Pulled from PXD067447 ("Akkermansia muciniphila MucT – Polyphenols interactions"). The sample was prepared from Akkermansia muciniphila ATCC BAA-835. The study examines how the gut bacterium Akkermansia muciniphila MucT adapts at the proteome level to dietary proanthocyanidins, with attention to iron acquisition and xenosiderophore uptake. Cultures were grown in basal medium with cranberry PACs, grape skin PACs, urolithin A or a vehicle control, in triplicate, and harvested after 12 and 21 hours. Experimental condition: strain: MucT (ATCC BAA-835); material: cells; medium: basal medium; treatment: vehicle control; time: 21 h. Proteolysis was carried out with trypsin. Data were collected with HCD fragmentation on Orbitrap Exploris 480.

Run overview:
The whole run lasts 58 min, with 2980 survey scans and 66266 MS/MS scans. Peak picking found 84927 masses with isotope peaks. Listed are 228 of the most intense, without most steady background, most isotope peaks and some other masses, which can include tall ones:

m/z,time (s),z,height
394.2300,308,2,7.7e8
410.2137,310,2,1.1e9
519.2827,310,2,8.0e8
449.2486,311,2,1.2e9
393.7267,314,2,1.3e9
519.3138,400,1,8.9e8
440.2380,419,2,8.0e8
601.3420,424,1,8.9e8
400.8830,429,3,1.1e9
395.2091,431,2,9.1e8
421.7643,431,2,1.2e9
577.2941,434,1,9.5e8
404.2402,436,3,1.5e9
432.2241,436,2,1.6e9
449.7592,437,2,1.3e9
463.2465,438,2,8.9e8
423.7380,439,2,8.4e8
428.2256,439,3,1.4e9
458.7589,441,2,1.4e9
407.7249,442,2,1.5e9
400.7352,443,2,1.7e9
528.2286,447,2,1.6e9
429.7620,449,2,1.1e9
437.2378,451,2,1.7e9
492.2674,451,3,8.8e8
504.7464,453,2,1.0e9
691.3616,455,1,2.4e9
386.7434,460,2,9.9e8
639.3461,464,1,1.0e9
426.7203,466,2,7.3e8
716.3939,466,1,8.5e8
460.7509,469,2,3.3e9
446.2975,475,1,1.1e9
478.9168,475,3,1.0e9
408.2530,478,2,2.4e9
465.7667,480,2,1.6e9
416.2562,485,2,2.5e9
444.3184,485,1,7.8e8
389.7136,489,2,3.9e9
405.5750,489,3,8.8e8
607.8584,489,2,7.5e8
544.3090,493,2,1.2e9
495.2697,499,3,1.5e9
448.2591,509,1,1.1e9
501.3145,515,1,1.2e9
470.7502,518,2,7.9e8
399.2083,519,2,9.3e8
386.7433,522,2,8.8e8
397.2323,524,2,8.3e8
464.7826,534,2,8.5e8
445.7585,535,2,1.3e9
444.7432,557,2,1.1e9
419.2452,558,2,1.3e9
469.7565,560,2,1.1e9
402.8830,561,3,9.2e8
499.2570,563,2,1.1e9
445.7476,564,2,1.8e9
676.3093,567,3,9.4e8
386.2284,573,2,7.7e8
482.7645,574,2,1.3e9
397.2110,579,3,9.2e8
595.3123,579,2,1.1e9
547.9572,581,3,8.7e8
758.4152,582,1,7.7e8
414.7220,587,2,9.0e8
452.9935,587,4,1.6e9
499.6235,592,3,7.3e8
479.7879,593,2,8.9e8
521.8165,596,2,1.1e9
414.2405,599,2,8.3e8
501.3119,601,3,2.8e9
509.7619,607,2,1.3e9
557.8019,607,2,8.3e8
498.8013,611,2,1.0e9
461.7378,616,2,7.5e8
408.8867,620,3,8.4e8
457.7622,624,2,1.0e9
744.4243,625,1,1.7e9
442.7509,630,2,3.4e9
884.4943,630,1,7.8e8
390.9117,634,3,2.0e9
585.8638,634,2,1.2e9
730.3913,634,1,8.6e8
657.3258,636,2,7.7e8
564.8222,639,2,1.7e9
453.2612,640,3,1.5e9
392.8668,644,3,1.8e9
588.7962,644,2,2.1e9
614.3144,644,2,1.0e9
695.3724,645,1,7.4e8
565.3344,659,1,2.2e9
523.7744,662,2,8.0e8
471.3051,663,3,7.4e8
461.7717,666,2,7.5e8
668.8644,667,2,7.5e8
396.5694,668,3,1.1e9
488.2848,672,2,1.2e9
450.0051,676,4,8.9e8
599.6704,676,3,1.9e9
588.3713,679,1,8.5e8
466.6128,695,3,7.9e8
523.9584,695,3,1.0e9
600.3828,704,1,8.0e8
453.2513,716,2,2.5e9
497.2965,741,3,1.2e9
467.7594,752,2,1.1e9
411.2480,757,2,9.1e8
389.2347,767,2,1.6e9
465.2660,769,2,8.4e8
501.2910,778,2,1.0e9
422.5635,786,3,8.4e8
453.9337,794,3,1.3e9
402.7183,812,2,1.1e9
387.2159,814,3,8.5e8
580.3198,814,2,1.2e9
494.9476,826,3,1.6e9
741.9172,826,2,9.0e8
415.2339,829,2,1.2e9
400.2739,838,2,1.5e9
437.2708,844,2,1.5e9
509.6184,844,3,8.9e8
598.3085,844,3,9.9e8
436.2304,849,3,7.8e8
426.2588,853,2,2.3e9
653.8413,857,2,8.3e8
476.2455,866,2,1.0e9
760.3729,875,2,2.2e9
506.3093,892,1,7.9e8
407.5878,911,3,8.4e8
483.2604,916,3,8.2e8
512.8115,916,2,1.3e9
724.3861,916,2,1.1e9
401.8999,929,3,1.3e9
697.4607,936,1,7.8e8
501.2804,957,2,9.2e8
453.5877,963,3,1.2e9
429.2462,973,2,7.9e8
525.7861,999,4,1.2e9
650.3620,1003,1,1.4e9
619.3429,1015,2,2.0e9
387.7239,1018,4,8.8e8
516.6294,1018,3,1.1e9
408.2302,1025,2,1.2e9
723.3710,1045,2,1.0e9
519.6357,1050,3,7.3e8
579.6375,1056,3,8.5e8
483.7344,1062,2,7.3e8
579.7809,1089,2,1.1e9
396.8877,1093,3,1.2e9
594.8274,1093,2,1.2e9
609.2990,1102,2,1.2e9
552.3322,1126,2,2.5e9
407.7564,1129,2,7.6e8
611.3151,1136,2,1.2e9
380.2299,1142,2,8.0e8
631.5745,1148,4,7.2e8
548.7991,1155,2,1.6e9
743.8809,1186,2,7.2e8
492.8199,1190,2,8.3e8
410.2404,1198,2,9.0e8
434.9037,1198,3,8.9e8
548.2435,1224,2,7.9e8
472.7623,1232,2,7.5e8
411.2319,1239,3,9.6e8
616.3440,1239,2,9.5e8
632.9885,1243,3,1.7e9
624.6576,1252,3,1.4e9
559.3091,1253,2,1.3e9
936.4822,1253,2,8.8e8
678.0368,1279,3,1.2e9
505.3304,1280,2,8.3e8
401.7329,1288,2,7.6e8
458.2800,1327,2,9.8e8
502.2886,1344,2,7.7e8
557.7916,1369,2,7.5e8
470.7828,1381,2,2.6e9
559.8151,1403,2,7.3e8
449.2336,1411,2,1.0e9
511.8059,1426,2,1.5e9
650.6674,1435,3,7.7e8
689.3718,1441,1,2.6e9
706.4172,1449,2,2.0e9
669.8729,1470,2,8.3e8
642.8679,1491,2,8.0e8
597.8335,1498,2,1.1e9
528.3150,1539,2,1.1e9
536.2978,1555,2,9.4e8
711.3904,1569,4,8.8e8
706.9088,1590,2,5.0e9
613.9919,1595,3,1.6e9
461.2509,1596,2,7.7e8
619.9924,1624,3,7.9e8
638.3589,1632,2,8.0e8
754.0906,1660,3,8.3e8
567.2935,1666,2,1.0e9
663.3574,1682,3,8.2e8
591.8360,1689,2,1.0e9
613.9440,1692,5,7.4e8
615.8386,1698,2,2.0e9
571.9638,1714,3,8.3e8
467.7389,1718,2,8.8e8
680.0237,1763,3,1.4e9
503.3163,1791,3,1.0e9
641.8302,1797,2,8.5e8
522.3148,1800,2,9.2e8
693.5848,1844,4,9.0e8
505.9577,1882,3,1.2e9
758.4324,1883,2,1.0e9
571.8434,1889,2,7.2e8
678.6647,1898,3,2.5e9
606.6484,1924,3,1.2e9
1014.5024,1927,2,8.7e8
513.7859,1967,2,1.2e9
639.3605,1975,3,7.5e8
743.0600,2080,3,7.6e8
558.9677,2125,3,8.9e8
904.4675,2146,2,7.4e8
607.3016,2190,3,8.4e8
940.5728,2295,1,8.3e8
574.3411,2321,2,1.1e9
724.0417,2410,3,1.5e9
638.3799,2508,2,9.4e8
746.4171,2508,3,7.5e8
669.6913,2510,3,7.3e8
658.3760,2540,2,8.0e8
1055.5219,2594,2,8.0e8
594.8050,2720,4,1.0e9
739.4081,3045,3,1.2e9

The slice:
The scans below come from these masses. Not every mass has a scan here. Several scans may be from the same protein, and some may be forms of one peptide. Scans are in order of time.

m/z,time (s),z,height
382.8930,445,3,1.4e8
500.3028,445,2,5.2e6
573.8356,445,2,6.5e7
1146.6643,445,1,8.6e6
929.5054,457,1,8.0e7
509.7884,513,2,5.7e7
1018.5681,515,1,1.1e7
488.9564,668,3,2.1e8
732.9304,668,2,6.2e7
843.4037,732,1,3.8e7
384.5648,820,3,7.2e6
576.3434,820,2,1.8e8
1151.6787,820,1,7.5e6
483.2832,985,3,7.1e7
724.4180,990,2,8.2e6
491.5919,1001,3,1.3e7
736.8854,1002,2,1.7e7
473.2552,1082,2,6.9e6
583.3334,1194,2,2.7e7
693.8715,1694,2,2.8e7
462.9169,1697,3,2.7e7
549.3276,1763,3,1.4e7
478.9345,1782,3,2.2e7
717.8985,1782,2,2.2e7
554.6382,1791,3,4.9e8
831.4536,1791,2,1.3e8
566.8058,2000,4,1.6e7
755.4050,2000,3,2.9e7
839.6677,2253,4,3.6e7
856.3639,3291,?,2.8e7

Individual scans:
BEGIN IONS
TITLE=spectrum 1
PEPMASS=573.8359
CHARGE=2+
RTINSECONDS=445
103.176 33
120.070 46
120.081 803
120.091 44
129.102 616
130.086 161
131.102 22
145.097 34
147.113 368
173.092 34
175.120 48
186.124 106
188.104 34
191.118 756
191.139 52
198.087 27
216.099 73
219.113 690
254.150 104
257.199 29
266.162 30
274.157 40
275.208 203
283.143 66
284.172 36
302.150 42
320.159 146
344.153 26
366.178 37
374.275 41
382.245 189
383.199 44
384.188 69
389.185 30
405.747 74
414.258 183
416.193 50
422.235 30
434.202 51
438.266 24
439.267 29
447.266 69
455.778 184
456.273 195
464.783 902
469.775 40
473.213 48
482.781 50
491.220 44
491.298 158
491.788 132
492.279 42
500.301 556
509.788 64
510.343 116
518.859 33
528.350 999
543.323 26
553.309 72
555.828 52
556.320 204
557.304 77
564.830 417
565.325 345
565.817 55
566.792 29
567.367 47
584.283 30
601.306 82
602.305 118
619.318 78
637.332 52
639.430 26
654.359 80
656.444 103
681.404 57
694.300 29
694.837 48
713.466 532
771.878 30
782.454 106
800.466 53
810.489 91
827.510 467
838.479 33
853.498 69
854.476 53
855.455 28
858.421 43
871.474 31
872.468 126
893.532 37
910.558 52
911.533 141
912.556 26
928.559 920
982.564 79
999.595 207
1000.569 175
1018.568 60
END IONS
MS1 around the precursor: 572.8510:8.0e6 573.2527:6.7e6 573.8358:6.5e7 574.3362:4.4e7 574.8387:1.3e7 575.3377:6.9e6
Best match: FATNGKPGVKK
Probability correct: 0.99
Marked peaks:
immonium F: 120.081
y1-H2O: 129.102
y1-NH3: 130.086
internal AT-CO: 145.097
y1: 147.113
internal AT: 173.092
internal GK: 186.124
internal TN-CO: 188.104
a2: 191.118
internal TN-H2O: 198.087
internal TN: 216.099
b2: 219.113
internal PGV: 254.150
y2-H2O: 257.199
y2: 275.208
b3-H2O: 302.150
b3: 320.159
y3: 374.275
internal KPGV: 382.245
y8-NH3 2+: 405.747
y8 2+: 414.258
b4-H2O: 416.193
b4: 434.202
y9-H2O 2+: 455.778
y9-NH3 2+: 456.273
y9 2+: 464.783
b5-H2O: 473.213
b5: 491.220
y10-H2O 2+: 491.298
y10-NH3 2+: 491.788
y10 2+: 500.301
y5: 528.350
parent-H2O 2+: 564.830
parent-NH3 2+: 565.325
b6-H2O: 601.306
b6: 619.318
y6: 656.444
y7: 713.466
y8-NH3: 810.489
y8: 827.510
b9: 872.468
y9-NH3: 911.533
y9: 928.559
y10: 999.595

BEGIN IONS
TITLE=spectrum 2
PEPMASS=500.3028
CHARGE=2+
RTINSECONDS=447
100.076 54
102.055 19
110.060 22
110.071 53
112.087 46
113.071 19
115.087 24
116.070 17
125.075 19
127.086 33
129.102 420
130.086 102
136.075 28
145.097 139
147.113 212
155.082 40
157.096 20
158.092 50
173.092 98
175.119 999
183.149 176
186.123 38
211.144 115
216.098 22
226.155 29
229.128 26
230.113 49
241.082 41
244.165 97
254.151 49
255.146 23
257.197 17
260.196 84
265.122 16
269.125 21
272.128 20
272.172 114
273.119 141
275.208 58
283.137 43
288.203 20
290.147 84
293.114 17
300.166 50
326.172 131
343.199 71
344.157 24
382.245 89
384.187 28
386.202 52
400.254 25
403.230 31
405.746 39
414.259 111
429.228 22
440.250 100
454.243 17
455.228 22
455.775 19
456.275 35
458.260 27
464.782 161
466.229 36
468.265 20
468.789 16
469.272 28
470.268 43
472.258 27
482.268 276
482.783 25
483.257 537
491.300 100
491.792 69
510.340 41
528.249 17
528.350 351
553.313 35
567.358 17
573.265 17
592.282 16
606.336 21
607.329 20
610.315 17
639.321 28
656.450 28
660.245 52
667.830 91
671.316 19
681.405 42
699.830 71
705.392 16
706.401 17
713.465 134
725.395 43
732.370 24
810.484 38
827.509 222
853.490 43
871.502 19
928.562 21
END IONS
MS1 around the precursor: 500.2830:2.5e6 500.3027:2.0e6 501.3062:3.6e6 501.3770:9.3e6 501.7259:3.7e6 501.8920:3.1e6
Compared with scan 1, this peptide measures about 147.07 Da lighter. The two peak together, so the shorter may have broken off the longer in the ion source. The peaks in common include scan 1's y2, y5, y6, y7, y8, y8 2+, y9 and y9 2+. Shifted by that mass: scan 1's b3 to 173.092 (b2 here), b5 to 344.157 (b4 here), b9 to 725.395 (b8 here).
Best match: ATNGKPGVKK
Probability correct: 0.99
Marked peaks:
y1-H2O: 129.102
y1-NH3: 130.086
a2: 145.097
y1: 147.113
b2-H2O: 155.082
b2: 173.092
internal PGV: 254.151
y2-H2O: 257.197
b3-H2O: 269.125
internal TNG: 273.119
y2: 275.208
internal NGK: 300.166
b4: 344.157
internal KPGV: 382.245
y8-NH3 2+: 405.746
y8 2+: 414.259
b5-H2O: 454.243
b5-NH3: 455.228
y9-H2O 2+: 455.775
y9 2+: 464.782
parent-H2O 2+: 491.300
parent-NH3 2+: 491.792
y5: 528.350
y6: 656.450
y7: 713.465
b8: 725.395
y8-NH3: 810.484
y8: 827.509
b9: 853.490
y9: 928.562

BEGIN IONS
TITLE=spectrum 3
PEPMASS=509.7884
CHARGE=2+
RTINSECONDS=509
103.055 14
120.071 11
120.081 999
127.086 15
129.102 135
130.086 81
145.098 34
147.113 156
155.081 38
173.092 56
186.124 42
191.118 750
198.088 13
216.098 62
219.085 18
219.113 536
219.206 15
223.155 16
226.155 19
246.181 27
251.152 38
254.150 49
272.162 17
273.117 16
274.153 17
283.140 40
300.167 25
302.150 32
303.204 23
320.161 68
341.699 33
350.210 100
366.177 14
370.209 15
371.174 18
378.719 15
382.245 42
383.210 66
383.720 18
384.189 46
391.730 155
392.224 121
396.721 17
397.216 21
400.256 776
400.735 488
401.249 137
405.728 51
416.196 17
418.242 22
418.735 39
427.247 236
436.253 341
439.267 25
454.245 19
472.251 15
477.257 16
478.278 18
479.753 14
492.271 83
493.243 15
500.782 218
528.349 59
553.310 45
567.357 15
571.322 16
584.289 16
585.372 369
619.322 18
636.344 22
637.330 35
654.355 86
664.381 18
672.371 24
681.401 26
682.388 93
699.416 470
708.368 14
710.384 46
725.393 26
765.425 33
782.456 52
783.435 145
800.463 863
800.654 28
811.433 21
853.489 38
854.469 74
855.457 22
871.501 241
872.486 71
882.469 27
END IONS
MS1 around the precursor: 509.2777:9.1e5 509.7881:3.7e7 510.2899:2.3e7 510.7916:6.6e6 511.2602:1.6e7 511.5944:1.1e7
Compared with scan 1, the neutral mass is about 128.10 Da lighter. Recurring here: scan 1's b2, b3, b6 and y1. Moved by the same mass: that scan's y3 to 246.181 (y2 here), y5 to 400.256 (y4 here), y6 to 528.349 (y5 here), y7 to 585.372 (y6 here), y8 to 699.416 (y7 here).
Best match: FATNGKPGVK
Probability correct: 0.99
Marked peaks:
immonium F: 120.081
internal PG-CO: 127.086
y1-H2O: 129.102
y1-NH3: 130.086
internal AT-CO: 145.098
y1: 147.113
internal PG: 155.081
internal AT: 173.092
internal GK: 186.124
a2: 191.118
internal TN-H2O: 198.088
internal TN: 216.098
b2: 219.113
internal KP: 226.155
y2: 246.181
internal PGV: 254.150
internal TNG: 273.117
internal NGK: 300.167
b3-H2O: 302.150
y3: 303.204
b3: 320.161
y7-NH3 2+: 341.699
y7 2+: 350.210
y4-H2O: 382.245
y8-H2O 2+: 391.730
y8-NH3 2+: 392.224
y4: 400.256
y8 2+: 400.735
b4-H2O: 416.196
y9-H2O 2+: 427.247
y9 2+: 436.253
parent-H2O 2+: 500.782
y5: 528.349
y6: 585.372
b6: 619.322
y7-NH3: 682.388
y7: 699.416
y8-H2O: 782.456
y8-NH3: 783.435
y8: 800.463
y9-H2O: 853.489
y9: 871.501

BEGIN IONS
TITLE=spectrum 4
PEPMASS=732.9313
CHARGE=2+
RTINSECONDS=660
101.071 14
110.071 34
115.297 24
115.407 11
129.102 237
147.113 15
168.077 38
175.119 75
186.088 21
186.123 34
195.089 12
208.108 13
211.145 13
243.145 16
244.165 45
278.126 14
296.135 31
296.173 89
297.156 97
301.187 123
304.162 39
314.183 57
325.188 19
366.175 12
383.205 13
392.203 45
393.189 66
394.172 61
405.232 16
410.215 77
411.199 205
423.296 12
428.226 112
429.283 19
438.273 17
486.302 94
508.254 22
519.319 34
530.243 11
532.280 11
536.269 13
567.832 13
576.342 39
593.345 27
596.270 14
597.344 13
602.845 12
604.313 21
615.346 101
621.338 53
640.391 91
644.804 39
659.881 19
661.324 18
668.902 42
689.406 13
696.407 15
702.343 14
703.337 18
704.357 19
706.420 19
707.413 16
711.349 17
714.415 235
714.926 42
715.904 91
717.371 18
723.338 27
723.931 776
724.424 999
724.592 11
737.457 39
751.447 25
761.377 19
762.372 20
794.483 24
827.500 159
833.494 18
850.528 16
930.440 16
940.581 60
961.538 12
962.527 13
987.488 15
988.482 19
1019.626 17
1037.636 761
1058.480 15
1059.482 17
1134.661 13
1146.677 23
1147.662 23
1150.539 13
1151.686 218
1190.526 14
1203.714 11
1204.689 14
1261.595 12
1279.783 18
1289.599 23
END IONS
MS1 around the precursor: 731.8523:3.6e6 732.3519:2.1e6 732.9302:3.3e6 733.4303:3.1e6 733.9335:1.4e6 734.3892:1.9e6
Best match: QGKNPLIVEGKGPK
Probability correct: 0.99
Marked peaks:
a1: 101.071
y1-H2O: 129.102
y1: 147.113
b2-H2O: 168.077
b2: 186.088
internal GK: 186.123
internal PL: 211.145
internal KN: 243.145
y2: 244.165
b3-H2O: 296.173
b3-NH3: 297.156
y3: 301.187
b3: 314.183
internal NPL: 325.188
b4-H2O: 410.215
b4-NH3: 411.199
internal PLIV: 423.296
b4: 428.226
y4: 429.283
internal NPLI: 438.273
y5: 486.302
b5-NH3: 508.254
y10 2+: 519.319
y11-NH3 2+: 567.832
y11 2+: 576.342
y6-H2O: 597.344
b12-NH3 2+: 602.845
y6: 615.346
b6-NH3: 621.338
y12 2+: 640.391
b13 2+: 659.881
y13 2+: 668.902
y7-H2O: 696.407
y7: 714.415
parent-H2O 2+: 723.931
parent-NH3 2+: 724.424
b7: 751.447
y8: 827.500
b8-NH3: 833.494
b8: 850.528
y9: 940.581
b9-H2O: 961.538
b9-NH3: 962.527
y10-H2O: 1019.626
y10: 1037.636
y11-NH3: 1134.661
b11-H2O: 1146.677
b11-NH3: 1147.662
y11: 1151.686
b12-NH3: 1204.689
y12: 1279.783

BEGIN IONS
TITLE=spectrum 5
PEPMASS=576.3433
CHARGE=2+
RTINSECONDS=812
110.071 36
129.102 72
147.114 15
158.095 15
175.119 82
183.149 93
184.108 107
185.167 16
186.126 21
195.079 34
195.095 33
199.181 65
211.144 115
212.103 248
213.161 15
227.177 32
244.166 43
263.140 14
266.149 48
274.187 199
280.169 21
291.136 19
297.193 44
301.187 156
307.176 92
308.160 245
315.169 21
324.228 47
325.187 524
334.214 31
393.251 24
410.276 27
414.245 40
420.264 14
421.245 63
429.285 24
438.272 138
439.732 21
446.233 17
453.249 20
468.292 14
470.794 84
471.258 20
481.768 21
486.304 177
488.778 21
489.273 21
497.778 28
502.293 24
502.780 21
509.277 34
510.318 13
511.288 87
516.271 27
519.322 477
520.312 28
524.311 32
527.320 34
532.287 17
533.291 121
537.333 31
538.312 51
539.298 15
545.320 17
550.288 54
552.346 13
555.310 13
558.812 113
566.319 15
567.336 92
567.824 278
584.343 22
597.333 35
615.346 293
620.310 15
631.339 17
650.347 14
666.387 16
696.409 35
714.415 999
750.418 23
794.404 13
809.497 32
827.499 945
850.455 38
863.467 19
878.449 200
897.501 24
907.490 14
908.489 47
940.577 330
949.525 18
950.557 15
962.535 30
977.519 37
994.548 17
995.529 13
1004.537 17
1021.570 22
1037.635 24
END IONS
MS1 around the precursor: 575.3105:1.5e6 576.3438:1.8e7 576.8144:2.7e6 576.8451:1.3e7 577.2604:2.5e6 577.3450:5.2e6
Compared with scan 4, the neutral mass is about 313.18 Da lighter. Shared peaks include that scan's y4, y5, y6, y7, y8, y9, y10 and y10 2+. Shifted by that mass: scan 4's b7 to 438.272 (b4 here).
Best match: NPLIVEGKGPK
Probability correct: 0.99
Marked peaks:
y1-H2O: 129.102
y1: 147.114
internal PL-CO: 183.149
a2: 184.108
internal IV-CO: 185.167
b2-NH3: 195.079
internal LI-CO: 199.181
internal PL: 211.144
b2: 212.103
internal IV: 213.161
internal LI: 227.177
y2: 244.166
a3: 297.193
y3: 301.187
b3-H2O: 307.176
b3-NH3: 308.160
internal EGK: 315.169
internal PLI: 324.228
b3: 325.187
a4: 410.276
b4-H2O: 420.264
b4-NH3: 421.245
y4: 429.285
b4: 438.272
y9 2+: 470.794
y5: 486.304
y10-H2O 2+: 510.318
y10 2+: 519.322
b5-NH3: 520.312
parent-H2O 2+: 567.336
parent-NH3 2+: 567.824
y6-H2O: 597.333
y6: 615.346
b6: 666.387
y7-H2O: 696.409
y7: 714.415
y8: 827.499
y9: 940.577
y10: 1037.635

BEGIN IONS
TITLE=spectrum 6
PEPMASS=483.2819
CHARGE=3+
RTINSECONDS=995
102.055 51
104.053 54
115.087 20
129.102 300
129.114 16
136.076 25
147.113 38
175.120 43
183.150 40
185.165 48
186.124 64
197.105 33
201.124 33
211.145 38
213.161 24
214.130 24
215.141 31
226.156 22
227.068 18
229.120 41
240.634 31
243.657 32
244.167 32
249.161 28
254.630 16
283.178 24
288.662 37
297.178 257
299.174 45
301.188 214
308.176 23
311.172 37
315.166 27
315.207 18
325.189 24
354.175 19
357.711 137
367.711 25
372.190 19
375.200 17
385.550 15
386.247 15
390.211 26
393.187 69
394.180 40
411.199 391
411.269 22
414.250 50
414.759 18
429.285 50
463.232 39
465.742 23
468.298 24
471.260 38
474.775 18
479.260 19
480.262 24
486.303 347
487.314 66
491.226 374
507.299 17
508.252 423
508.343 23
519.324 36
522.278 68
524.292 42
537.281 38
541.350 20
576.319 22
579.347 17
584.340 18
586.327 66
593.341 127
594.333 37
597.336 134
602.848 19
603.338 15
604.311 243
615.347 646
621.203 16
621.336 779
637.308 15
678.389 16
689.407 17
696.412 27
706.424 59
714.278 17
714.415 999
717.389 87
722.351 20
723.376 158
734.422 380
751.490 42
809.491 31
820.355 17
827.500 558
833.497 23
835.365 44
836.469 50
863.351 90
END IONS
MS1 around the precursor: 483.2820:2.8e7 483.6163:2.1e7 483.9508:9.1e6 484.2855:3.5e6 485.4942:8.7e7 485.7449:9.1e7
Relative to scan 4, this peptide measures about 17.02 Da lighter. Recurring here: that scan's y2, y3, y4, y5, y6, y7, y8 and y10 2+. Shifted by that mass: that scan's b4 to 411.199, b7 to 734.422, b8 to 833.497.
Best match: [Gln->pyro-Glu]-QGKNPLIVEGKGPK
Probability correct: 0.99
Marked peaks:
immonium E: 102.055
y1-H2O: 129.102
y1: 147.113
internal PL-CO: 183.150
internal IV-CO: 185.165
internal GK: 186.124
internal VE-CO: 201.124
internal PL: 211.145
internal IV: 213.161
y2-H2O: 226.156
internal VE: 229.120
y5 2+: 243.657
y2: 244.167
b5 2+: 254.630
y3-H2O: 283.178
y6-H2O 2+: 299.174
y3: 301.188
y6 2+: 308.176
b6 2+: 311.172
internal EGK: 315.166
internal NPL: 325.189
y7 2+: 357.711
b7 2+: 367.711
internal EGKG: 372.190
b4-H2O: 393.187
b4: 411.199
y4-H2O: 411.269
y8 2+: 414.250
y4: 429.285
y5: 486.303
b5-NH3: 491.226
b5: 508.252
y10 2+: 519.324
a6: 593.341
y6-H2O: 597.336
b6-NH3: 604.311
y6: 615.347
b6: 621.336
y7-H2O: 696.412
a7: 706.424
y7: 714.415
b7-NH3: 717.389
b7: 734.422
y8-H2O: 809.491
y8: 827.500
b8: 833.497

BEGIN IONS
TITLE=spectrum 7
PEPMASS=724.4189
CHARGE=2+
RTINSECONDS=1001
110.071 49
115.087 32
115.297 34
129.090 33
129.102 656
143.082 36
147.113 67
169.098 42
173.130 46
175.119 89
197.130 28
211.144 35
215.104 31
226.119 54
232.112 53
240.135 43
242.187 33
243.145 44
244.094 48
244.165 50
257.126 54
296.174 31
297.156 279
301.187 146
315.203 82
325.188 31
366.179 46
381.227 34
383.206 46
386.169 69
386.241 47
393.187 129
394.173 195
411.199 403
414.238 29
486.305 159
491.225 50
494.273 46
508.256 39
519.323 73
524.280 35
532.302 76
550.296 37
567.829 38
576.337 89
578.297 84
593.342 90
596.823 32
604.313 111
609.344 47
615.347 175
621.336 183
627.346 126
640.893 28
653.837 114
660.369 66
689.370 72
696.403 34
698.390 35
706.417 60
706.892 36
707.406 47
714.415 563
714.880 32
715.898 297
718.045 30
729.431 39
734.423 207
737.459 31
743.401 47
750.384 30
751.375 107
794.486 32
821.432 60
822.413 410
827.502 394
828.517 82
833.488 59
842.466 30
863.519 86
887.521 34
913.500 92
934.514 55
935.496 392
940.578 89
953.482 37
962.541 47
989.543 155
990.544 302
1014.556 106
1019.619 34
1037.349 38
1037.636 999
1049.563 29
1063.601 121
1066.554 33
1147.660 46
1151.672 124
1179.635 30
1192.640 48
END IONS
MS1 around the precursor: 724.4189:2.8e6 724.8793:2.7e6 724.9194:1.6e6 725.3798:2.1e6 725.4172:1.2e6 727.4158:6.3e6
Same neutral mass as scan 6, at another charge and at about the same time. The peaks in common include that scan's y1, y2, y3, y5, y6, y7, y8 and y10 2+.
Best match: [Gln->pyro-Glu]-QGKNPLIVEGKGPK
Probability correct: 0.99
Marked peaks:
y1-H2O: 129.102
y1: 147.113
internal PL: 211.144
internal KN: 243.145
y2: 244.165
b3: 297.156
y3: 301.187
internal NPL: 325.188
a4: 383.206
b4-H2O: 393.187
b4-NH3: 394.173
b4: 411.199
internal VEGK: 414.238
y5: 486.305
b5-NH3: 491.225
b5: 508.256
y10 2+: 519.323
y11-NH3 2+: 567.829
y11 2+: 576.337
a6: 593.342
b6-NH3: 604.313
y6: 615.347
b6: 621.336
y7-H2O: 696.403
y7: 714.415
parent-NH3 2+: 715.898
b7: 734.423
y8: 827.502
b8: 833.488
y9: 940.578
b9: 962.541
y10-H2O: 1019.619
y10: 1037.636
b11: 1147.660
y11: 1151.672
Probably mixed in: SDCKTAVDLEAPAK [z=2] - y3 315.203, y4 386.241, y8 842.466, y9 913.500

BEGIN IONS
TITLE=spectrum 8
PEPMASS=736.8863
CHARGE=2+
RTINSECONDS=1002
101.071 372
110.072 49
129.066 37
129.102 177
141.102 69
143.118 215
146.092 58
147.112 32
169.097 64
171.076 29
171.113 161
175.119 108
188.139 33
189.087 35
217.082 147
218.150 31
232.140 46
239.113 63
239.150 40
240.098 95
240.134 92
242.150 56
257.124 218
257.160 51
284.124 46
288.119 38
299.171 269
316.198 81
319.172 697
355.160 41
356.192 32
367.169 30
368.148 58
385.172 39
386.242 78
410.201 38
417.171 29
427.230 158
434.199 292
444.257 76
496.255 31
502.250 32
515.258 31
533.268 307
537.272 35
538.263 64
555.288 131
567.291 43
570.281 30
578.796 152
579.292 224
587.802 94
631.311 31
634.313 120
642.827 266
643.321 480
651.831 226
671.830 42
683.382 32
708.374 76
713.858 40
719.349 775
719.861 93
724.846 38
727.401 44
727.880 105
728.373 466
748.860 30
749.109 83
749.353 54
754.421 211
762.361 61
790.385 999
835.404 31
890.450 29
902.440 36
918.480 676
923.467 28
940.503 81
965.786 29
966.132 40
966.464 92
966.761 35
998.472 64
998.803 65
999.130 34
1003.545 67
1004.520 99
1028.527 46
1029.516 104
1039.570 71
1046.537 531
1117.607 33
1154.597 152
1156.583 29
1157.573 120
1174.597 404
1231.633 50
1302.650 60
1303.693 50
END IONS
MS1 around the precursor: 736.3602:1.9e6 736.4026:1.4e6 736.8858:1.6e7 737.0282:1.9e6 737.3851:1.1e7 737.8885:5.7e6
Best match: GLQQQKAWVDSGR
Probability correct: 0.99
Marked peaks:
immonium Q: 101.071
a2: 143.118
b2: 171.113
y1: 175.119
y2: 232.140
internal LQ: 242.150
internal QQ: 257.124
internal QK: 257.160
b3: 299.171
y3: 319.172
b4-NH3: 410.201
y4-NH3: 417.171
b4: 427.230
y4: 434.199
y5-H2O: 515.258
y5: 533.268
b5-NH3: 538.263
b5: 555.288
y10-H2O 2+: 578.796
y10-NH3 2+: 579.292
y10 2+: 587.802
y11-H2O 2+: 642.827
y11-NH3 2+: 643.321
y11 2+: 651.831
b6: 683.382
y12 2+: 708.374
y6: 719.349
parent-H2O 2+: 727.880
parent-NH3 2+: 728.373
b7: 754.421
y7: 790.385
y8: 918.480
b8-NH3: 923.467
b8: 940.503
y9-H2O: 1028.527
y9-NH3: 1029.516
b9: 1039.570
y9: 1046.537
b10: 1154.597
y10-H2O: 1156.583
y10-NH3: 1157.573
y10: 1174.597
y11: 1302.650

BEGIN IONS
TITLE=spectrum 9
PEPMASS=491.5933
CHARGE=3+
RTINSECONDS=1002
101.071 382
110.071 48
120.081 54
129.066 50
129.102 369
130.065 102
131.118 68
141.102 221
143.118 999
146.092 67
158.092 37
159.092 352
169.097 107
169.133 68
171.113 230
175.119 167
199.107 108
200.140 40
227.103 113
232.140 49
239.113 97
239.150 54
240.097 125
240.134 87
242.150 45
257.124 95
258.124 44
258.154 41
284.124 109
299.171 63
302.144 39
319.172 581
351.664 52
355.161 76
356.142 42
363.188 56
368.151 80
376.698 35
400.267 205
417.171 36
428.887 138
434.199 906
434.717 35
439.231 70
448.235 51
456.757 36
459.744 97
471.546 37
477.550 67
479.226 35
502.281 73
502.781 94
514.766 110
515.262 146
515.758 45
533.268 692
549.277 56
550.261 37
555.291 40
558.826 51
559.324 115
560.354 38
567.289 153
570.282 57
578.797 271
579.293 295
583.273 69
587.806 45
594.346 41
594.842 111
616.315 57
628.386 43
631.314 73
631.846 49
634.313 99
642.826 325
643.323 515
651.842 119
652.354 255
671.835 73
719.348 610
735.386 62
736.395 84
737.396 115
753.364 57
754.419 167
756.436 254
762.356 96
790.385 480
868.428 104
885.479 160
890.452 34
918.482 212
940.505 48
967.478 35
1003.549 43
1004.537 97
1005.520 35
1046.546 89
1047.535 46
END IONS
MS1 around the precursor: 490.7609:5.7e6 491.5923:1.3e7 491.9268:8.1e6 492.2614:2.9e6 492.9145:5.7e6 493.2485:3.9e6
Same neutral mass as scan 8, at another charge and at about the same time. Recurring here: scan 8's y3, y4, y5, y6, y7, y8, y9 and y10 2+.
Best match: GLQQQKAWVDSGR
Probability correct: 0.99
Marked peaks:
immonium Q: 101.071
a2: 143.118
y1-NH3: 158.092
immonium W: 159.092
b2: 171.113
y1: 175.119
internal KA: 200.140
y2: 232.140
internal LQ: 242.150
internal QQ: 257.124
internal AW: 258.124
b3: 299.171
y3-NH3: 302.144
y3: 319.172
y6-NH3 2+: 351.664
y4-NH3: 417.171
y4: 434.199
y8 2+: 459.744
y9-H2O 2+: 514.766
y5-H2O: 515.262
y5: 533.268
b5: 555.291
y10-H2O 2+: 578.797
y10-NH3 2+: 579.293
y10 2+: 587.806
y11-H2O 2+: 642.826
y11-NH3 2+: 643.323
y6: 719.348
b7-NH3: 737.396
b7: 754.419
y7: 790.385
y8: 918.482
b8: 940.505
y9: 1046.546

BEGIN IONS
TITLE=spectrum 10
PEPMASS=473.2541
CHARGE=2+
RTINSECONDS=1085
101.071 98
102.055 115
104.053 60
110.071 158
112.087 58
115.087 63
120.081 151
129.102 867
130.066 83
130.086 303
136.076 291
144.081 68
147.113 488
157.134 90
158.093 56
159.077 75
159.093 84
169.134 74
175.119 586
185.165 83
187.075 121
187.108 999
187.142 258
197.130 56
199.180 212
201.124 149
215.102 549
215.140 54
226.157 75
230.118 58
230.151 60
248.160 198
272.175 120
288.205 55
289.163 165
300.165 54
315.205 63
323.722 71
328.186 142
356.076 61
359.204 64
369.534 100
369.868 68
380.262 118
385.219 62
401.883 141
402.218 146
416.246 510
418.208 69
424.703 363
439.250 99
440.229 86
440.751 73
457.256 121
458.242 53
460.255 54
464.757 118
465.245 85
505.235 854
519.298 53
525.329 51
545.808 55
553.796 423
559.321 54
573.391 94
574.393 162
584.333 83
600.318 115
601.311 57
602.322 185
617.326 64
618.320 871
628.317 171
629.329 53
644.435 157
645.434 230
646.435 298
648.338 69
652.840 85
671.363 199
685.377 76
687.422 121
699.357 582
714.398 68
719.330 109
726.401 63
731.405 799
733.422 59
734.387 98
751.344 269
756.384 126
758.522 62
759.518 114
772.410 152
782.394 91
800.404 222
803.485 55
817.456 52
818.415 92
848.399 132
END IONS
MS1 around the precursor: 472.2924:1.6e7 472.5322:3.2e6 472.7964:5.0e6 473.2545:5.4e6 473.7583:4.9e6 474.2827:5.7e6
Best match: DVLLSENR
Probability correct: 0.99
Marked peaks:
immonium E: 102.055
immonium R-NH3: 112.087
y1-NH3: 158.093
y1: 175.119
a2: 187.108
b2: 215.102
y2: 289.163
b3: 328.186
y3: 418.208
y4: 505.235
y5: 618.320
y6: 731.405

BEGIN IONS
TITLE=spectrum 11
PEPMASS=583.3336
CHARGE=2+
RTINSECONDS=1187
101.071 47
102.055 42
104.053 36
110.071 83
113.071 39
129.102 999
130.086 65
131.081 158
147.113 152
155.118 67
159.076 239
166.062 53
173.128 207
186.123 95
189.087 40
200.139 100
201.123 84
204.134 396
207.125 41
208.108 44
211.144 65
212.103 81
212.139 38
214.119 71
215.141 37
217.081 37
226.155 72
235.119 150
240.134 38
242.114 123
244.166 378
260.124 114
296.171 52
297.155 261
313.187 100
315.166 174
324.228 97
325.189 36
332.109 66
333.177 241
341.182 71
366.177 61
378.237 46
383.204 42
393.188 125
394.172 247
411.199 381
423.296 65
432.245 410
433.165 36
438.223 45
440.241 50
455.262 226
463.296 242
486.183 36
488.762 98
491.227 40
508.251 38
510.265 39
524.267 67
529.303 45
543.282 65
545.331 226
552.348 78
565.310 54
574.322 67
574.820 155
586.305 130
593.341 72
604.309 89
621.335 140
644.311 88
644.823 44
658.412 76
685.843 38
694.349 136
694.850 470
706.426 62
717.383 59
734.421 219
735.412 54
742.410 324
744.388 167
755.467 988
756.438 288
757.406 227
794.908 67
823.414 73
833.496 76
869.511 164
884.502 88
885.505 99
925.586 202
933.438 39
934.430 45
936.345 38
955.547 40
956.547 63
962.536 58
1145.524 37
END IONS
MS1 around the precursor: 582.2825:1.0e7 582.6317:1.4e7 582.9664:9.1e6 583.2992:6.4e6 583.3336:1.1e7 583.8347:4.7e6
Against scan 7, this peptide measures about 282.17 Da lighter. The peaks in common include scan 7's b3, b4, b5, b6, b7, b9 and y1. Moved by the same mass: scan 7's y5 to 204.134 (y2 here), y6 to 333.177 (y3 here), y7 to 432.245 (y4 here), y8 to 545.331 (y5 here), y9 to 658.412 (y6 here).
Best match: [Gln->pyro-Glu]-QGKNPLIVEGK
Probability correct: 0.99
Marked peaks:
immonium Q: 101.071
immonium E: 102.055
y1-H2O: 129.102
y1-NH3: 130.086
y1: 147.113
y2-H2O: 186.123
y2: 204.134
b3: 297.155
y3-H2O: 315.166
internal PLI: 324.228
internal NPL: 325.189
y3: 333.177
y7 2+: 378.237
a4: 383.204
b4-H2O: 393.188
b4-NH3: 394.172
b4: 411.199
internal PLIV: 423.296
y4: 432.245
b5-NH3: 491.227
b5: 508.251
y5: 545.331
parent-H2O 2+: 574.322
parent-NH3 2+: 574.820
a6: 593.341
b6-NH3: 604.309
b6: 621.335
y6: 658.412
a7: 706.426
b7: 734.421
y7: 755.467
y8: 869.511
b9: 962.536

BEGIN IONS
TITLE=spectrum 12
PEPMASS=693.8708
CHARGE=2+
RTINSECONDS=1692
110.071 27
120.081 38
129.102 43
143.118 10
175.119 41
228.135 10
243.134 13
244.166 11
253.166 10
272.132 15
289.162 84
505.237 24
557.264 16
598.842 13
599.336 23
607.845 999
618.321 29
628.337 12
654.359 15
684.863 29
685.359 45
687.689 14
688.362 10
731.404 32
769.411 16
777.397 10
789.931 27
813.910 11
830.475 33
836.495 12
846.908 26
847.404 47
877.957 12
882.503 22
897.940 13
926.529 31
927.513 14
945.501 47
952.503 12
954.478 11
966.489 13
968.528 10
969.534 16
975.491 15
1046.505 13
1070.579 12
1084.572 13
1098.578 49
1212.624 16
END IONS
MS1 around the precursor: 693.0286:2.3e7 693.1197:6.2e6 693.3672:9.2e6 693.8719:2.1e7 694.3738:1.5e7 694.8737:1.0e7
Relative to scan 10, this peptide measures about 441.23 Da heavier. Recurring here: scan 10's y1, y2, y4, y5 and y6.
Best match: GDLRDVLLSENR
Probability correct: 0.99
Marked peaks:
y1: 175.119
y2-NH3: 272.132
y2: 289.162
y4: 505.237
b5: 557.264
y10-H2O 2+: 598.842
y10-NH3 2+: 599.336
y10 2+: 607.845
y5: 618.321
parent-H2O 2+: 684.863
parent-NH3 2+: 685.359
y6: 731.404
y7: 830.475
b8: 882.503
y8: 945.501
b9-NH3: 952.503
b9: 969.534
a10: 1070.579
y9-NH3: 1084.572
b10: 1098.578
b11: 1212.624

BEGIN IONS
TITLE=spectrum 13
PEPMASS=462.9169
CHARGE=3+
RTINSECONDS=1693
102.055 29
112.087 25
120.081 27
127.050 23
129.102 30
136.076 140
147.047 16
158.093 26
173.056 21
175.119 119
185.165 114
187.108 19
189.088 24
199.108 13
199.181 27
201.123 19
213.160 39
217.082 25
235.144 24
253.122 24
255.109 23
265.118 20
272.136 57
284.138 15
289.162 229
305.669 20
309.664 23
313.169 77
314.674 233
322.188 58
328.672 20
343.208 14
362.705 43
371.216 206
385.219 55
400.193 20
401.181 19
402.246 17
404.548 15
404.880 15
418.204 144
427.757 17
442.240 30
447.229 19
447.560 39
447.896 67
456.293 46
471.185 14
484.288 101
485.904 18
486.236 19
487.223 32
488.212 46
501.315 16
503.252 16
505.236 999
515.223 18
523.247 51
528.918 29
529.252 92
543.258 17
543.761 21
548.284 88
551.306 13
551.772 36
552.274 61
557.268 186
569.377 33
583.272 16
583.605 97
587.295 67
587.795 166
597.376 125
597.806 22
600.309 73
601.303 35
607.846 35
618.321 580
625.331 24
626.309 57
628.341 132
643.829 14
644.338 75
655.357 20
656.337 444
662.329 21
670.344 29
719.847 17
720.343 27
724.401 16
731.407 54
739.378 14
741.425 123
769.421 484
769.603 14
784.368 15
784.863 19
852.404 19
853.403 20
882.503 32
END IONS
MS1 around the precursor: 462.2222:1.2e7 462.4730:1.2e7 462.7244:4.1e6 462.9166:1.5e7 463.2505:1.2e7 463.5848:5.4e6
The same neutral mass as scan 12, in a different charge state and at about the same time. Shared peaks include that scan's b5, b8, y1, y2, y4, y5, y6 and y10 2+.
Best match: GDLRDVLLSENR
Probability correct: 0.99
Marked peaks:
immonium E: 102.055
immonium R-NH3: 112.087
y1-NH3: 158.093
b2: 173.056
y1: 175.119
internal VL-CO: 185.165
internal SE-CO: 189.088
internal LS: 201.123
internal VL: 213.160
internal SE: 217.082
y4 2+: 253.122
y2-NH3: 272.136
y2: 289.162
y5 2+: 309.664
b6 2+: 328.672
internal DLR: 385.219
y3-H2O: 400.193
y3-NH3: 401.181
y3: 418.204
b4: 442.240
internal LRDV: 484.288
y4-H2O: 487.223
y4-NH3: 488.212
y4: 505.236
y9 2+: 551.306
b5: 557.268
b11-H2O 2+: 597.806
y5-H2O: 600.309
y10 2+: 607.846
y5: 618.321
a6: 628.341
b6: 656.337
y6: 731.407
a7: 741.425
b7: 769.421
b8: 882.503

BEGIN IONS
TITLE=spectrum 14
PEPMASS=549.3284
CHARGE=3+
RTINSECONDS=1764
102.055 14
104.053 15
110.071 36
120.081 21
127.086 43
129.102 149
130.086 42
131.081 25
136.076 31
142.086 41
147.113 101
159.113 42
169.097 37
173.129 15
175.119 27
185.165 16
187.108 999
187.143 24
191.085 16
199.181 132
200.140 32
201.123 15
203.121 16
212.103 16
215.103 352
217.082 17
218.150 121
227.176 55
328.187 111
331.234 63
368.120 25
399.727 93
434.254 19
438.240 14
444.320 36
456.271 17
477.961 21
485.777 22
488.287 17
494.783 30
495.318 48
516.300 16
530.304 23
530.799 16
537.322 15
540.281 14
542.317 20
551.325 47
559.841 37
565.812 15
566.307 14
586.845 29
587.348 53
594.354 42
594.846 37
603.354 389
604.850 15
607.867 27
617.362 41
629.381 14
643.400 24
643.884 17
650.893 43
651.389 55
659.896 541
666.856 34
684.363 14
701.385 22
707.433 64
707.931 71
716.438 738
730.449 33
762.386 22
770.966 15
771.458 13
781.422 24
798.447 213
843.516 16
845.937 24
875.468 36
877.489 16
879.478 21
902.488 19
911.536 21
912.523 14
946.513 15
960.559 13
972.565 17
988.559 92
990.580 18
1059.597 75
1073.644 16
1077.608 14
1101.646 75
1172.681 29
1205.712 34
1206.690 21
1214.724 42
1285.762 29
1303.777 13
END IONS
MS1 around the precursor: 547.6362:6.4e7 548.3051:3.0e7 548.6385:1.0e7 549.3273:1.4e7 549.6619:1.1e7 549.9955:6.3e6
Relative to scan 10, the neutral mass is about 700.47 Da heavier. The peaks in common include scan 10's b2 and b3. Shifted by that mass: scan 10's y4 to 1205.712 (y10 here).
Best match: DVLLSENRFKLLAK
Probability correct: 0.99
Marked peaks:
immonium E: 102.055
immonium F: 120.081
y1-H2O: 129.102
y1-NH3: 130.086
y1: 147.113
a2: 187.108
internal LL-CO: 199.181
y2-H2O: 200.140
y2-NH3: 201.123
b2: 215.103
internal SE: 217.082
y2: 218.150
internal LL: 227.176
b3: 328.187
y3: 331.234
y4: 444.320
y12 3+: 477.961
y8 2+: 495.318
y9-NH3 2+: 551.325
y9 2+: 559.841
y10-H2O 2+: 594.354
y10-NH3 2+: 594.846
y10 2+: 603.354
y11-H2O 2+: 650.893
y11-NH3 2+: 651.389
y11 2+: 659.896
y12-H2O 2+: 707.433
y12-NH3 2+: 707.931
y12 2+: 716.438
y9-NH3: 1101.646
y10: 1205.712
Probably mixed in: SVIPNVLAER [z=2] - y1 175.119, y4 488.287, y5 587.348, y7 798.447, y8 911.536

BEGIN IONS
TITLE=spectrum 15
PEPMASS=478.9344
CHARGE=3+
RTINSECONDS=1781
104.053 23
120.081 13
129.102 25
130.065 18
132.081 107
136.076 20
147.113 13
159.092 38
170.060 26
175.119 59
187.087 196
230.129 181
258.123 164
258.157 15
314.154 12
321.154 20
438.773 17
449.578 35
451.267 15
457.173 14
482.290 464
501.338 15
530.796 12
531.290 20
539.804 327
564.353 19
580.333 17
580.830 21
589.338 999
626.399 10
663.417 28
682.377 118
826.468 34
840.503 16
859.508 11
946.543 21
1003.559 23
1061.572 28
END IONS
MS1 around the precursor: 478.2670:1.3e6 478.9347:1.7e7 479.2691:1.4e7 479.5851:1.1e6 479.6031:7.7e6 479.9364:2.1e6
Best match: AWVDSGRVLLYR
Probability correct: 0.99
Marked peaks:
immonium Y: 136.076
immonium W: 159.092
y1: 175.119
a2: 230.129
b2: 258.123
y2-NH3: 321.154
y7 2+: 438.773
y3: 451.267
y8 2+: 482.290
y9-H2O 2+: 530.796
y9-NH3 2+: 531.290
y9 2+: 539.804
y4: 564.353
y10-H2O 2+: 580.333
y10-NH3 2+: 580.830
y10 2+: 589.338
y5: 663.417
y11 2+: 682.377
y7-NH3: 859.508
y8-NH3: 946.543
y9-NH3: 1061.572

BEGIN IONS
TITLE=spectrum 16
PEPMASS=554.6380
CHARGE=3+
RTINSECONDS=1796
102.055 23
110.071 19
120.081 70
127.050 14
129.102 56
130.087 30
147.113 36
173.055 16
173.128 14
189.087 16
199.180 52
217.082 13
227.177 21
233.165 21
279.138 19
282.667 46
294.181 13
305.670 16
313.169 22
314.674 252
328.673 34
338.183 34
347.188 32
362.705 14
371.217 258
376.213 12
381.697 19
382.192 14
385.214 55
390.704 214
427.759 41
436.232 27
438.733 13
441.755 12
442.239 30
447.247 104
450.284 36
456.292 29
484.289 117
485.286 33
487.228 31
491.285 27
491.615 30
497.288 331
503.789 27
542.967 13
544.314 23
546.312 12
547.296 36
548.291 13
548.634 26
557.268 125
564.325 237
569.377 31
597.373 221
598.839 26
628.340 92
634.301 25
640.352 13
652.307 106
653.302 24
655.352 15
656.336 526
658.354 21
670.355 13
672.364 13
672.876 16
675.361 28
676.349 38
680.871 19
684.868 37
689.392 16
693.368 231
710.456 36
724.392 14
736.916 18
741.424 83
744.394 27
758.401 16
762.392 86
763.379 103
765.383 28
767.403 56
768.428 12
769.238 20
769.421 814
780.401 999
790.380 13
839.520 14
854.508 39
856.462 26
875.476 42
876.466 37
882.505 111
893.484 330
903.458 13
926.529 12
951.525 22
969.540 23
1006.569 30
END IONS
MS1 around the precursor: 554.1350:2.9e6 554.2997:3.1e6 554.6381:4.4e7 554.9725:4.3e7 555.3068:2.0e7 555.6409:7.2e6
Against scan 13, the neutral mass is about 275.16 Da heavier. Recurring here: that scan's b2, b4, b5, b6, b6 2+, b7 and b8. Shifted by that mass, divided by the ion's charge: that scan's y1 to 450.284 (y3 here), y2 to 564.325 (y4 here), y3 to 693.368 (y5 here), y4 to 780.401 (y6 here), y4 2+ to 390.704 (y6 2+ here).
Best match: GDLRDVLLSENRFK
Probability correct: 0.99
Marked peaks:
immonium E: 102.055
immonium F: 120.081
y1-H2O: 129.102
y1-NH3: 130.087
y1: 147.113
b2: 173.055
internal SE-CO: 189.087
internal LL-CO: 199.180
internal SE: 217.082
internal LL: 227.177
b5 2+: 279.138
y4 2+: 282.667
y2: 294.181
b6 2+: 328.673
y5-H2O 2+: 338.183
y5 2+: 347.188
b7-H2O 2+: 376.213
y6-H2O 2+: 381.697
y6-NH3 2+: 382.192
b7 2+: 385.214
y6 2+: 390.704
y7-NH3 2+: 438.733
b8 2+: 441.755
b4: 442.239
y7 2+: 447.247
y3: 450.284
internal LRDV: 484.289
internal SENR: 487.228
y12 3+: 497.288
y8 2+: 503.789
y9-H2O 2+: 544.314
y4-H2O: 546.312
y4-NH3: 547.296
parent-H2O 3+: 548.634
b5: 557.268
y4: 564.325
a6: 628.340
b6: 656.336
y5-H2O: 675.361
y5-NH3: 676.349
b12 2+: 684.868
y5: 693.368
y12-NH3 2+: 736.916
a7: 741.424
b13 2+: 758.401
y6-H2O: 762.392
y6-NH3: 763.379
b7: 769.421
y6: 780.401
a8: 854.508
y7-H2O: 875.476
y7-NH3: 876.466
b8: 882.505
y7: 893.484
b9-H2O: 951.525
b9: 969.540
y8: 1006.569

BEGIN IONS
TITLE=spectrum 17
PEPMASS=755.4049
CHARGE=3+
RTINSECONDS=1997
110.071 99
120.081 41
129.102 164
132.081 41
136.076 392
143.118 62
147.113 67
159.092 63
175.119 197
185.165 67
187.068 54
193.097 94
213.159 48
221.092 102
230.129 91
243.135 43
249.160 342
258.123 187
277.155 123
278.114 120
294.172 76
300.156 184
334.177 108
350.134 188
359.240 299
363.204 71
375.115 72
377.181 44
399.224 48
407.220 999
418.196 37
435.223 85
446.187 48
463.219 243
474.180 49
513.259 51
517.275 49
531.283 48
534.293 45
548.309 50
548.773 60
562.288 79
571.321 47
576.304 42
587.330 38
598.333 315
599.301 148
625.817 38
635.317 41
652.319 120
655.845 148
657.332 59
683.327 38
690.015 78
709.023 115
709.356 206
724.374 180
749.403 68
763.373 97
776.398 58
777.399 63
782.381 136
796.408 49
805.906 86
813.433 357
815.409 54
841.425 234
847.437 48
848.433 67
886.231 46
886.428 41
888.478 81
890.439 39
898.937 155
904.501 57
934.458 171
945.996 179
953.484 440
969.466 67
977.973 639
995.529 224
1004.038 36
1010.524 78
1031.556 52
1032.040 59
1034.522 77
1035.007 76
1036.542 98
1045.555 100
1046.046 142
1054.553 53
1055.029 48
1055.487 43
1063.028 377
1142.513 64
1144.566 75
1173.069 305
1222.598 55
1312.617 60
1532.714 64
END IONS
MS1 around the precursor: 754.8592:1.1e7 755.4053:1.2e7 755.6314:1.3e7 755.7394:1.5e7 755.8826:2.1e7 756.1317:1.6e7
Against scan 15, this peptide measures about 829.41 Da heavier. Shared peaks include scan 15's b2 and y1. Moved by the same mass, divided by the ion's charge: that scan's y10 2+ to 1004.038 (y17 2+ here).
Best match: AWVDSGRVLLYRYNPDLAR
Probability correct: 0.90
Marked peaks:
immonium Y: 136.076
immonium W: 159.092
y1: 175.119
a2: 230.129
b2: 258.123
y5-H2O 2+: 277.155
internal DLA: 300.156
y6-H2O 2+: 334.177
y3: 359.240
y5: 571.321
parent-H2O 3+: 749.403
b14 2+: 847.437
y7: 848.433
y15-NH3 2+: 888.478
y16-NH3 2+: 945.996
b16 2+: 953.484
y17-NH3 2+: 995.529
y17 2+: 1004.038
b18-H2O 2+: 1036.542
b18 2+: 1045.555

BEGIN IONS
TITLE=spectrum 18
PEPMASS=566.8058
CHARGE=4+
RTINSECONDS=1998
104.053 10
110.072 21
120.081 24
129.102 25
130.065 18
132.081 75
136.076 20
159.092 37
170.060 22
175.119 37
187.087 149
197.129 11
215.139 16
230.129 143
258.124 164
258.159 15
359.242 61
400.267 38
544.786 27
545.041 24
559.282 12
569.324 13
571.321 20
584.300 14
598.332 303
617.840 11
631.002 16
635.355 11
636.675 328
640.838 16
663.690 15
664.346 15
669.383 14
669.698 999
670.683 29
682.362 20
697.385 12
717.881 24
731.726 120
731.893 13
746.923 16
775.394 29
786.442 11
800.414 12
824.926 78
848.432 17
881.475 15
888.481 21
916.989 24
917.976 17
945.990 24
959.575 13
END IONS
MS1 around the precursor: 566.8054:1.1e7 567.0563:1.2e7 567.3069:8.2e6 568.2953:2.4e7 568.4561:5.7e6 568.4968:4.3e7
The same neutral mass as scan 17, at another charge and at about the same time. Shared peaks include that scan's b2, y1, y3, y5 and y7.
Best match: AWVDSGRVLLYRYNPDLAR
Probability correct: 0.99
Marked peaks:
immonium Y: 136.076
immonium W: 159.092
y1: 175.119
a2: 230.129
b2: 258.124
y3: 359.242
y14 3+: 569.324
y5: 571.321
y9 2+: 584.300
y15 3+: 598.332
y16 3+: 636.675
y10 2+: 640.838
y17 3+: 669.698
y11 2+: 697.385
y18 3+: 731.726
y12 2+: 746.923
y7: 848.432
y15-NH3 2+: 888.481
y16-NH3 2+: 945.990

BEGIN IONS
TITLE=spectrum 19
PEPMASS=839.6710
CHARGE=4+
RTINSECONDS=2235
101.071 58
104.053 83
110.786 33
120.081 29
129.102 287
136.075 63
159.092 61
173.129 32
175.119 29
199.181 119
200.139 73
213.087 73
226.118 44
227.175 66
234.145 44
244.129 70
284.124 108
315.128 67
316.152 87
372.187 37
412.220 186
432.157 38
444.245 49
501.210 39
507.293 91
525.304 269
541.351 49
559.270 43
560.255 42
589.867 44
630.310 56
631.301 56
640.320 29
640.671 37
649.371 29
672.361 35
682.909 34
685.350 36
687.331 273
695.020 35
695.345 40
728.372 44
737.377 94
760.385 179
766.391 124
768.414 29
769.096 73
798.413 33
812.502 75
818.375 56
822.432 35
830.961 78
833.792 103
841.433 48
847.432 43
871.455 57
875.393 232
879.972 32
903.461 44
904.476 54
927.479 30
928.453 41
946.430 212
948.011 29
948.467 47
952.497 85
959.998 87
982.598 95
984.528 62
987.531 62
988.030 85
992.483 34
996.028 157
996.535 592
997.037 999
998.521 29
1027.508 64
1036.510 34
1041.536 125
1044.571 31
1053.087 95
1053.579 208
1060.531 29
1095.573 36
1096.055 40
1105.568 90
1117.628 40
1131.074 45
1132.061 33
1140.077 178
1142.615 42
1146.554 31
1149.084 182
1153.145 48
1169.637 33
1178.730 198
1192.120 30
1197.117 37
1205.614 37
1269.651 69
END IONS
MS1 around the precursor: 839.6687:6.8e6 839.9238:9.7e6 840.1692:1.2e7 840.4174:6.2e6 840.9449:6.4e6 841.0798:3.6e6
Best match: LLEEAQKDVWHRWNLYQSIAGMGADKPAE
Probability correct: 0.99
Marked peaks:
immonium Q: 101.071
immonium M: 104.053
immonium Y: 136.075
immonium W: 159.092
a2: 199.181
b2: 227.175
y3: 316.152
internal QKD: 372.187
internal ADKP: 412.220
y4: 444.245
y5: 559.270
y6: 630.310
y7: 687.331
b17 3+: 737.377
b18 3+: 766.391
y8: 818.375
y9: 875.393
b14 2+: 903.461
b8: 927.479
y10: 946.430
b15 2+: 959.998
b16 2+: 1041.536
b17 2+: 1105.568
b18-H2O 2+: 1140.077
y12: 1146.554
b18 2+: 1149.084
b19-NH3 2+: 1197.117
b19 2+: 1205.614
b21 2+: 1269.651

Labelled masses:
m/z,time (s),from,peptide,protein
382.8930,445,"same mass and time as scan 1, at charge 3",FATNGKPGVKK,Pyruvate flavodoxin/ferredoxin oxidoreductase domain protein (B2UQ98)
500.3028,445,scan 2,ATNGKPGVKK,Pyruvate flavodoxin/ferredoxin oxidoreductase domain protein (B2UQ98)
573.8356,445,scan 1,FATNGKPGVKK,Pyruvate flavodoxin/ferredoxin oxidoreductase domain protein (B2UQ98)
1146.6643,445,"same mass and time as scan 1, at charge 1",FATNGKPGVKK,Pyruvate flavodoxin/ferredoxin oxidoreductase domain protein (B2UQ98)
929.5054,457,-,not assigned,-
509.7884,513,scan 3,FATNGKPGVK,Pyruvate flavodoxin/ferredoxin oxidoreductase domain protein (B2UQ98)
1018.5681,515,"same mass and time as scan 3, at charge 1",FATNGKPGVK,Pyruvate flavodoxin/ferredoxin oxidoreductase domain protein (B2UQ98)
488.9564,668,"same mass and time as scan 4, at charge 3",QGKNPLIVEGKGPK,Pyruvate flavodoxin/ferredoxin oxidoreductase domain protein (B2UQ98)
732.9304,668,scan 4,QGKNPLIVEGKGPK,Pyruvate flavodoxin/ferredoxin oxidoreductase domain protein (B2UQ98)
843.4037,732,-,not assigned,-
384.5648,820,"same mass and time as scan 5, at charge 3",NPLIVEGKGPK,Pyruvate flavodoxin/ferredoxin oxidoreductase domain protein (B2UQ98)
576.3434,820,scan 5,NPLIVEGKGPK,Pyruvate flavodoxin/ferredoxin oxidoreductase domain protein (B2UQ98)
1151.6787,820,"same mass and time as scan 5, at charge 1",NPLIVEGKGPK,Pyruvate flavodoxin/ferredoxin oxidoreductase domain protein (B2UQ98)
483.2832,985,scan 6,[Gln->pyro-Glu]-QGKNPLIVEGKGPK,Pyruvate flavodoxin/ferredoxin oxidoreductase domain protein (B2UQ98)
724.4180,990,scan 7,[Gln->pyro-Glu]-QGKNPLIVEGKGPK,Pyruvate flavodoxin/ferredoxin oxidoreductase domain protein (B2UQ98)
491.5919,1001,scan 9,GLQQQKAWVDSGR,Pyruvate flavodoxin/ferredoxin oxidoreductase domain protein (B2UQ98)
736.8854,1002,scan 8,GLQQQKAWVDSGR,Pyruvate flavodoxin/ferredoxin oxidoreductase domain protein (B2UQ98)
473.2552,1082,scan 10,DVLLSENR,Pyruvate flavodoxin/ferredoxin oxidoreductase domain protein (B2UQ98)
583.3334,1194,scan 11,[Gln->pyro-Glu]-QGKNPLIVEGK,Pyruvate flavodoxin/ferredoxin oxidoreductase domain protein (B2UQ98)
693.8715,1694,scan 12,GDLRDVLLSENR,Pyruvate flavodoxin/ferredoxin oxidoreductase domain protein (B2UQ98)
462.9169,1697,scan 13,GDLRDVLLSENR,Pyruvate flavodoxin/ferredoxin oxidoreductase domain protein (B2UQ98)
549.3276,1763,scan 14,DVLLSENRFKLLAK,Pyruvate flavodoxin/ferredoxin oxidoreductase domain protein (B2UQ98)
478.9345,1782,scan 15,AWVDSGRVLLYR,Pyruvate flavodoxin/ferredoxin oxidoreductase domain protein (B2UQ98)
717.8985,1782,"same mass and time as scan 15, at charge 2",AWVDSGRVLLYR,Pyruvate flavodoxin/ferredoxin oxidoreductase domain protein (B2UQ98)
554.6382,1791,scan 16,GDLRDVLLSENRFK,Pyruvate flavodoxin/ferredoxin oxidoreductase domain protein (B2UQ98)
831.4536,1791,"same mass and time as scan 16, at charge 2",GDLRDVLLSENRFK,Pyruvate flavodoxin/ferredoxin oxidoreductase domain protein (B2UQ98)
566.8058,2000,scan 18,AWVDSGRVLLYRYNPDLAR,Pyruvate flavodoxin/ferredoxin oxidoreductase domain protein (B2UQ98)
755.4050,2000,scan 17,AWVDSGRVLLYRYNPDLAR,Pyruvate flavodoxin/ferredoxin oxidoreductase domain protein (B2UQ98)
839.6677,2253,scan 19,LLEEAQKDVWHRWNLYQSIAGMGADKPAE,Pyruvate flavodoxin/ferredoxin oxidoreductase domain protein (B2UQ98)
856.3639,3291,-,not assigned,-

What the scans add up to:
- Scans 1, 2, 3, 4, 5, 6, 7, 8, 9, 10, 11, 12, 13, 14, 15, 16, 17, 18 and 19: 14 peptides of Pyruvate flavodoxin/ferredoxin oxidoreductase domain protein (Amuc_0799, B2UQ98). These scans cover residues 1031-1041, 1099-1155 and 1164-1192 of its 1192 residues.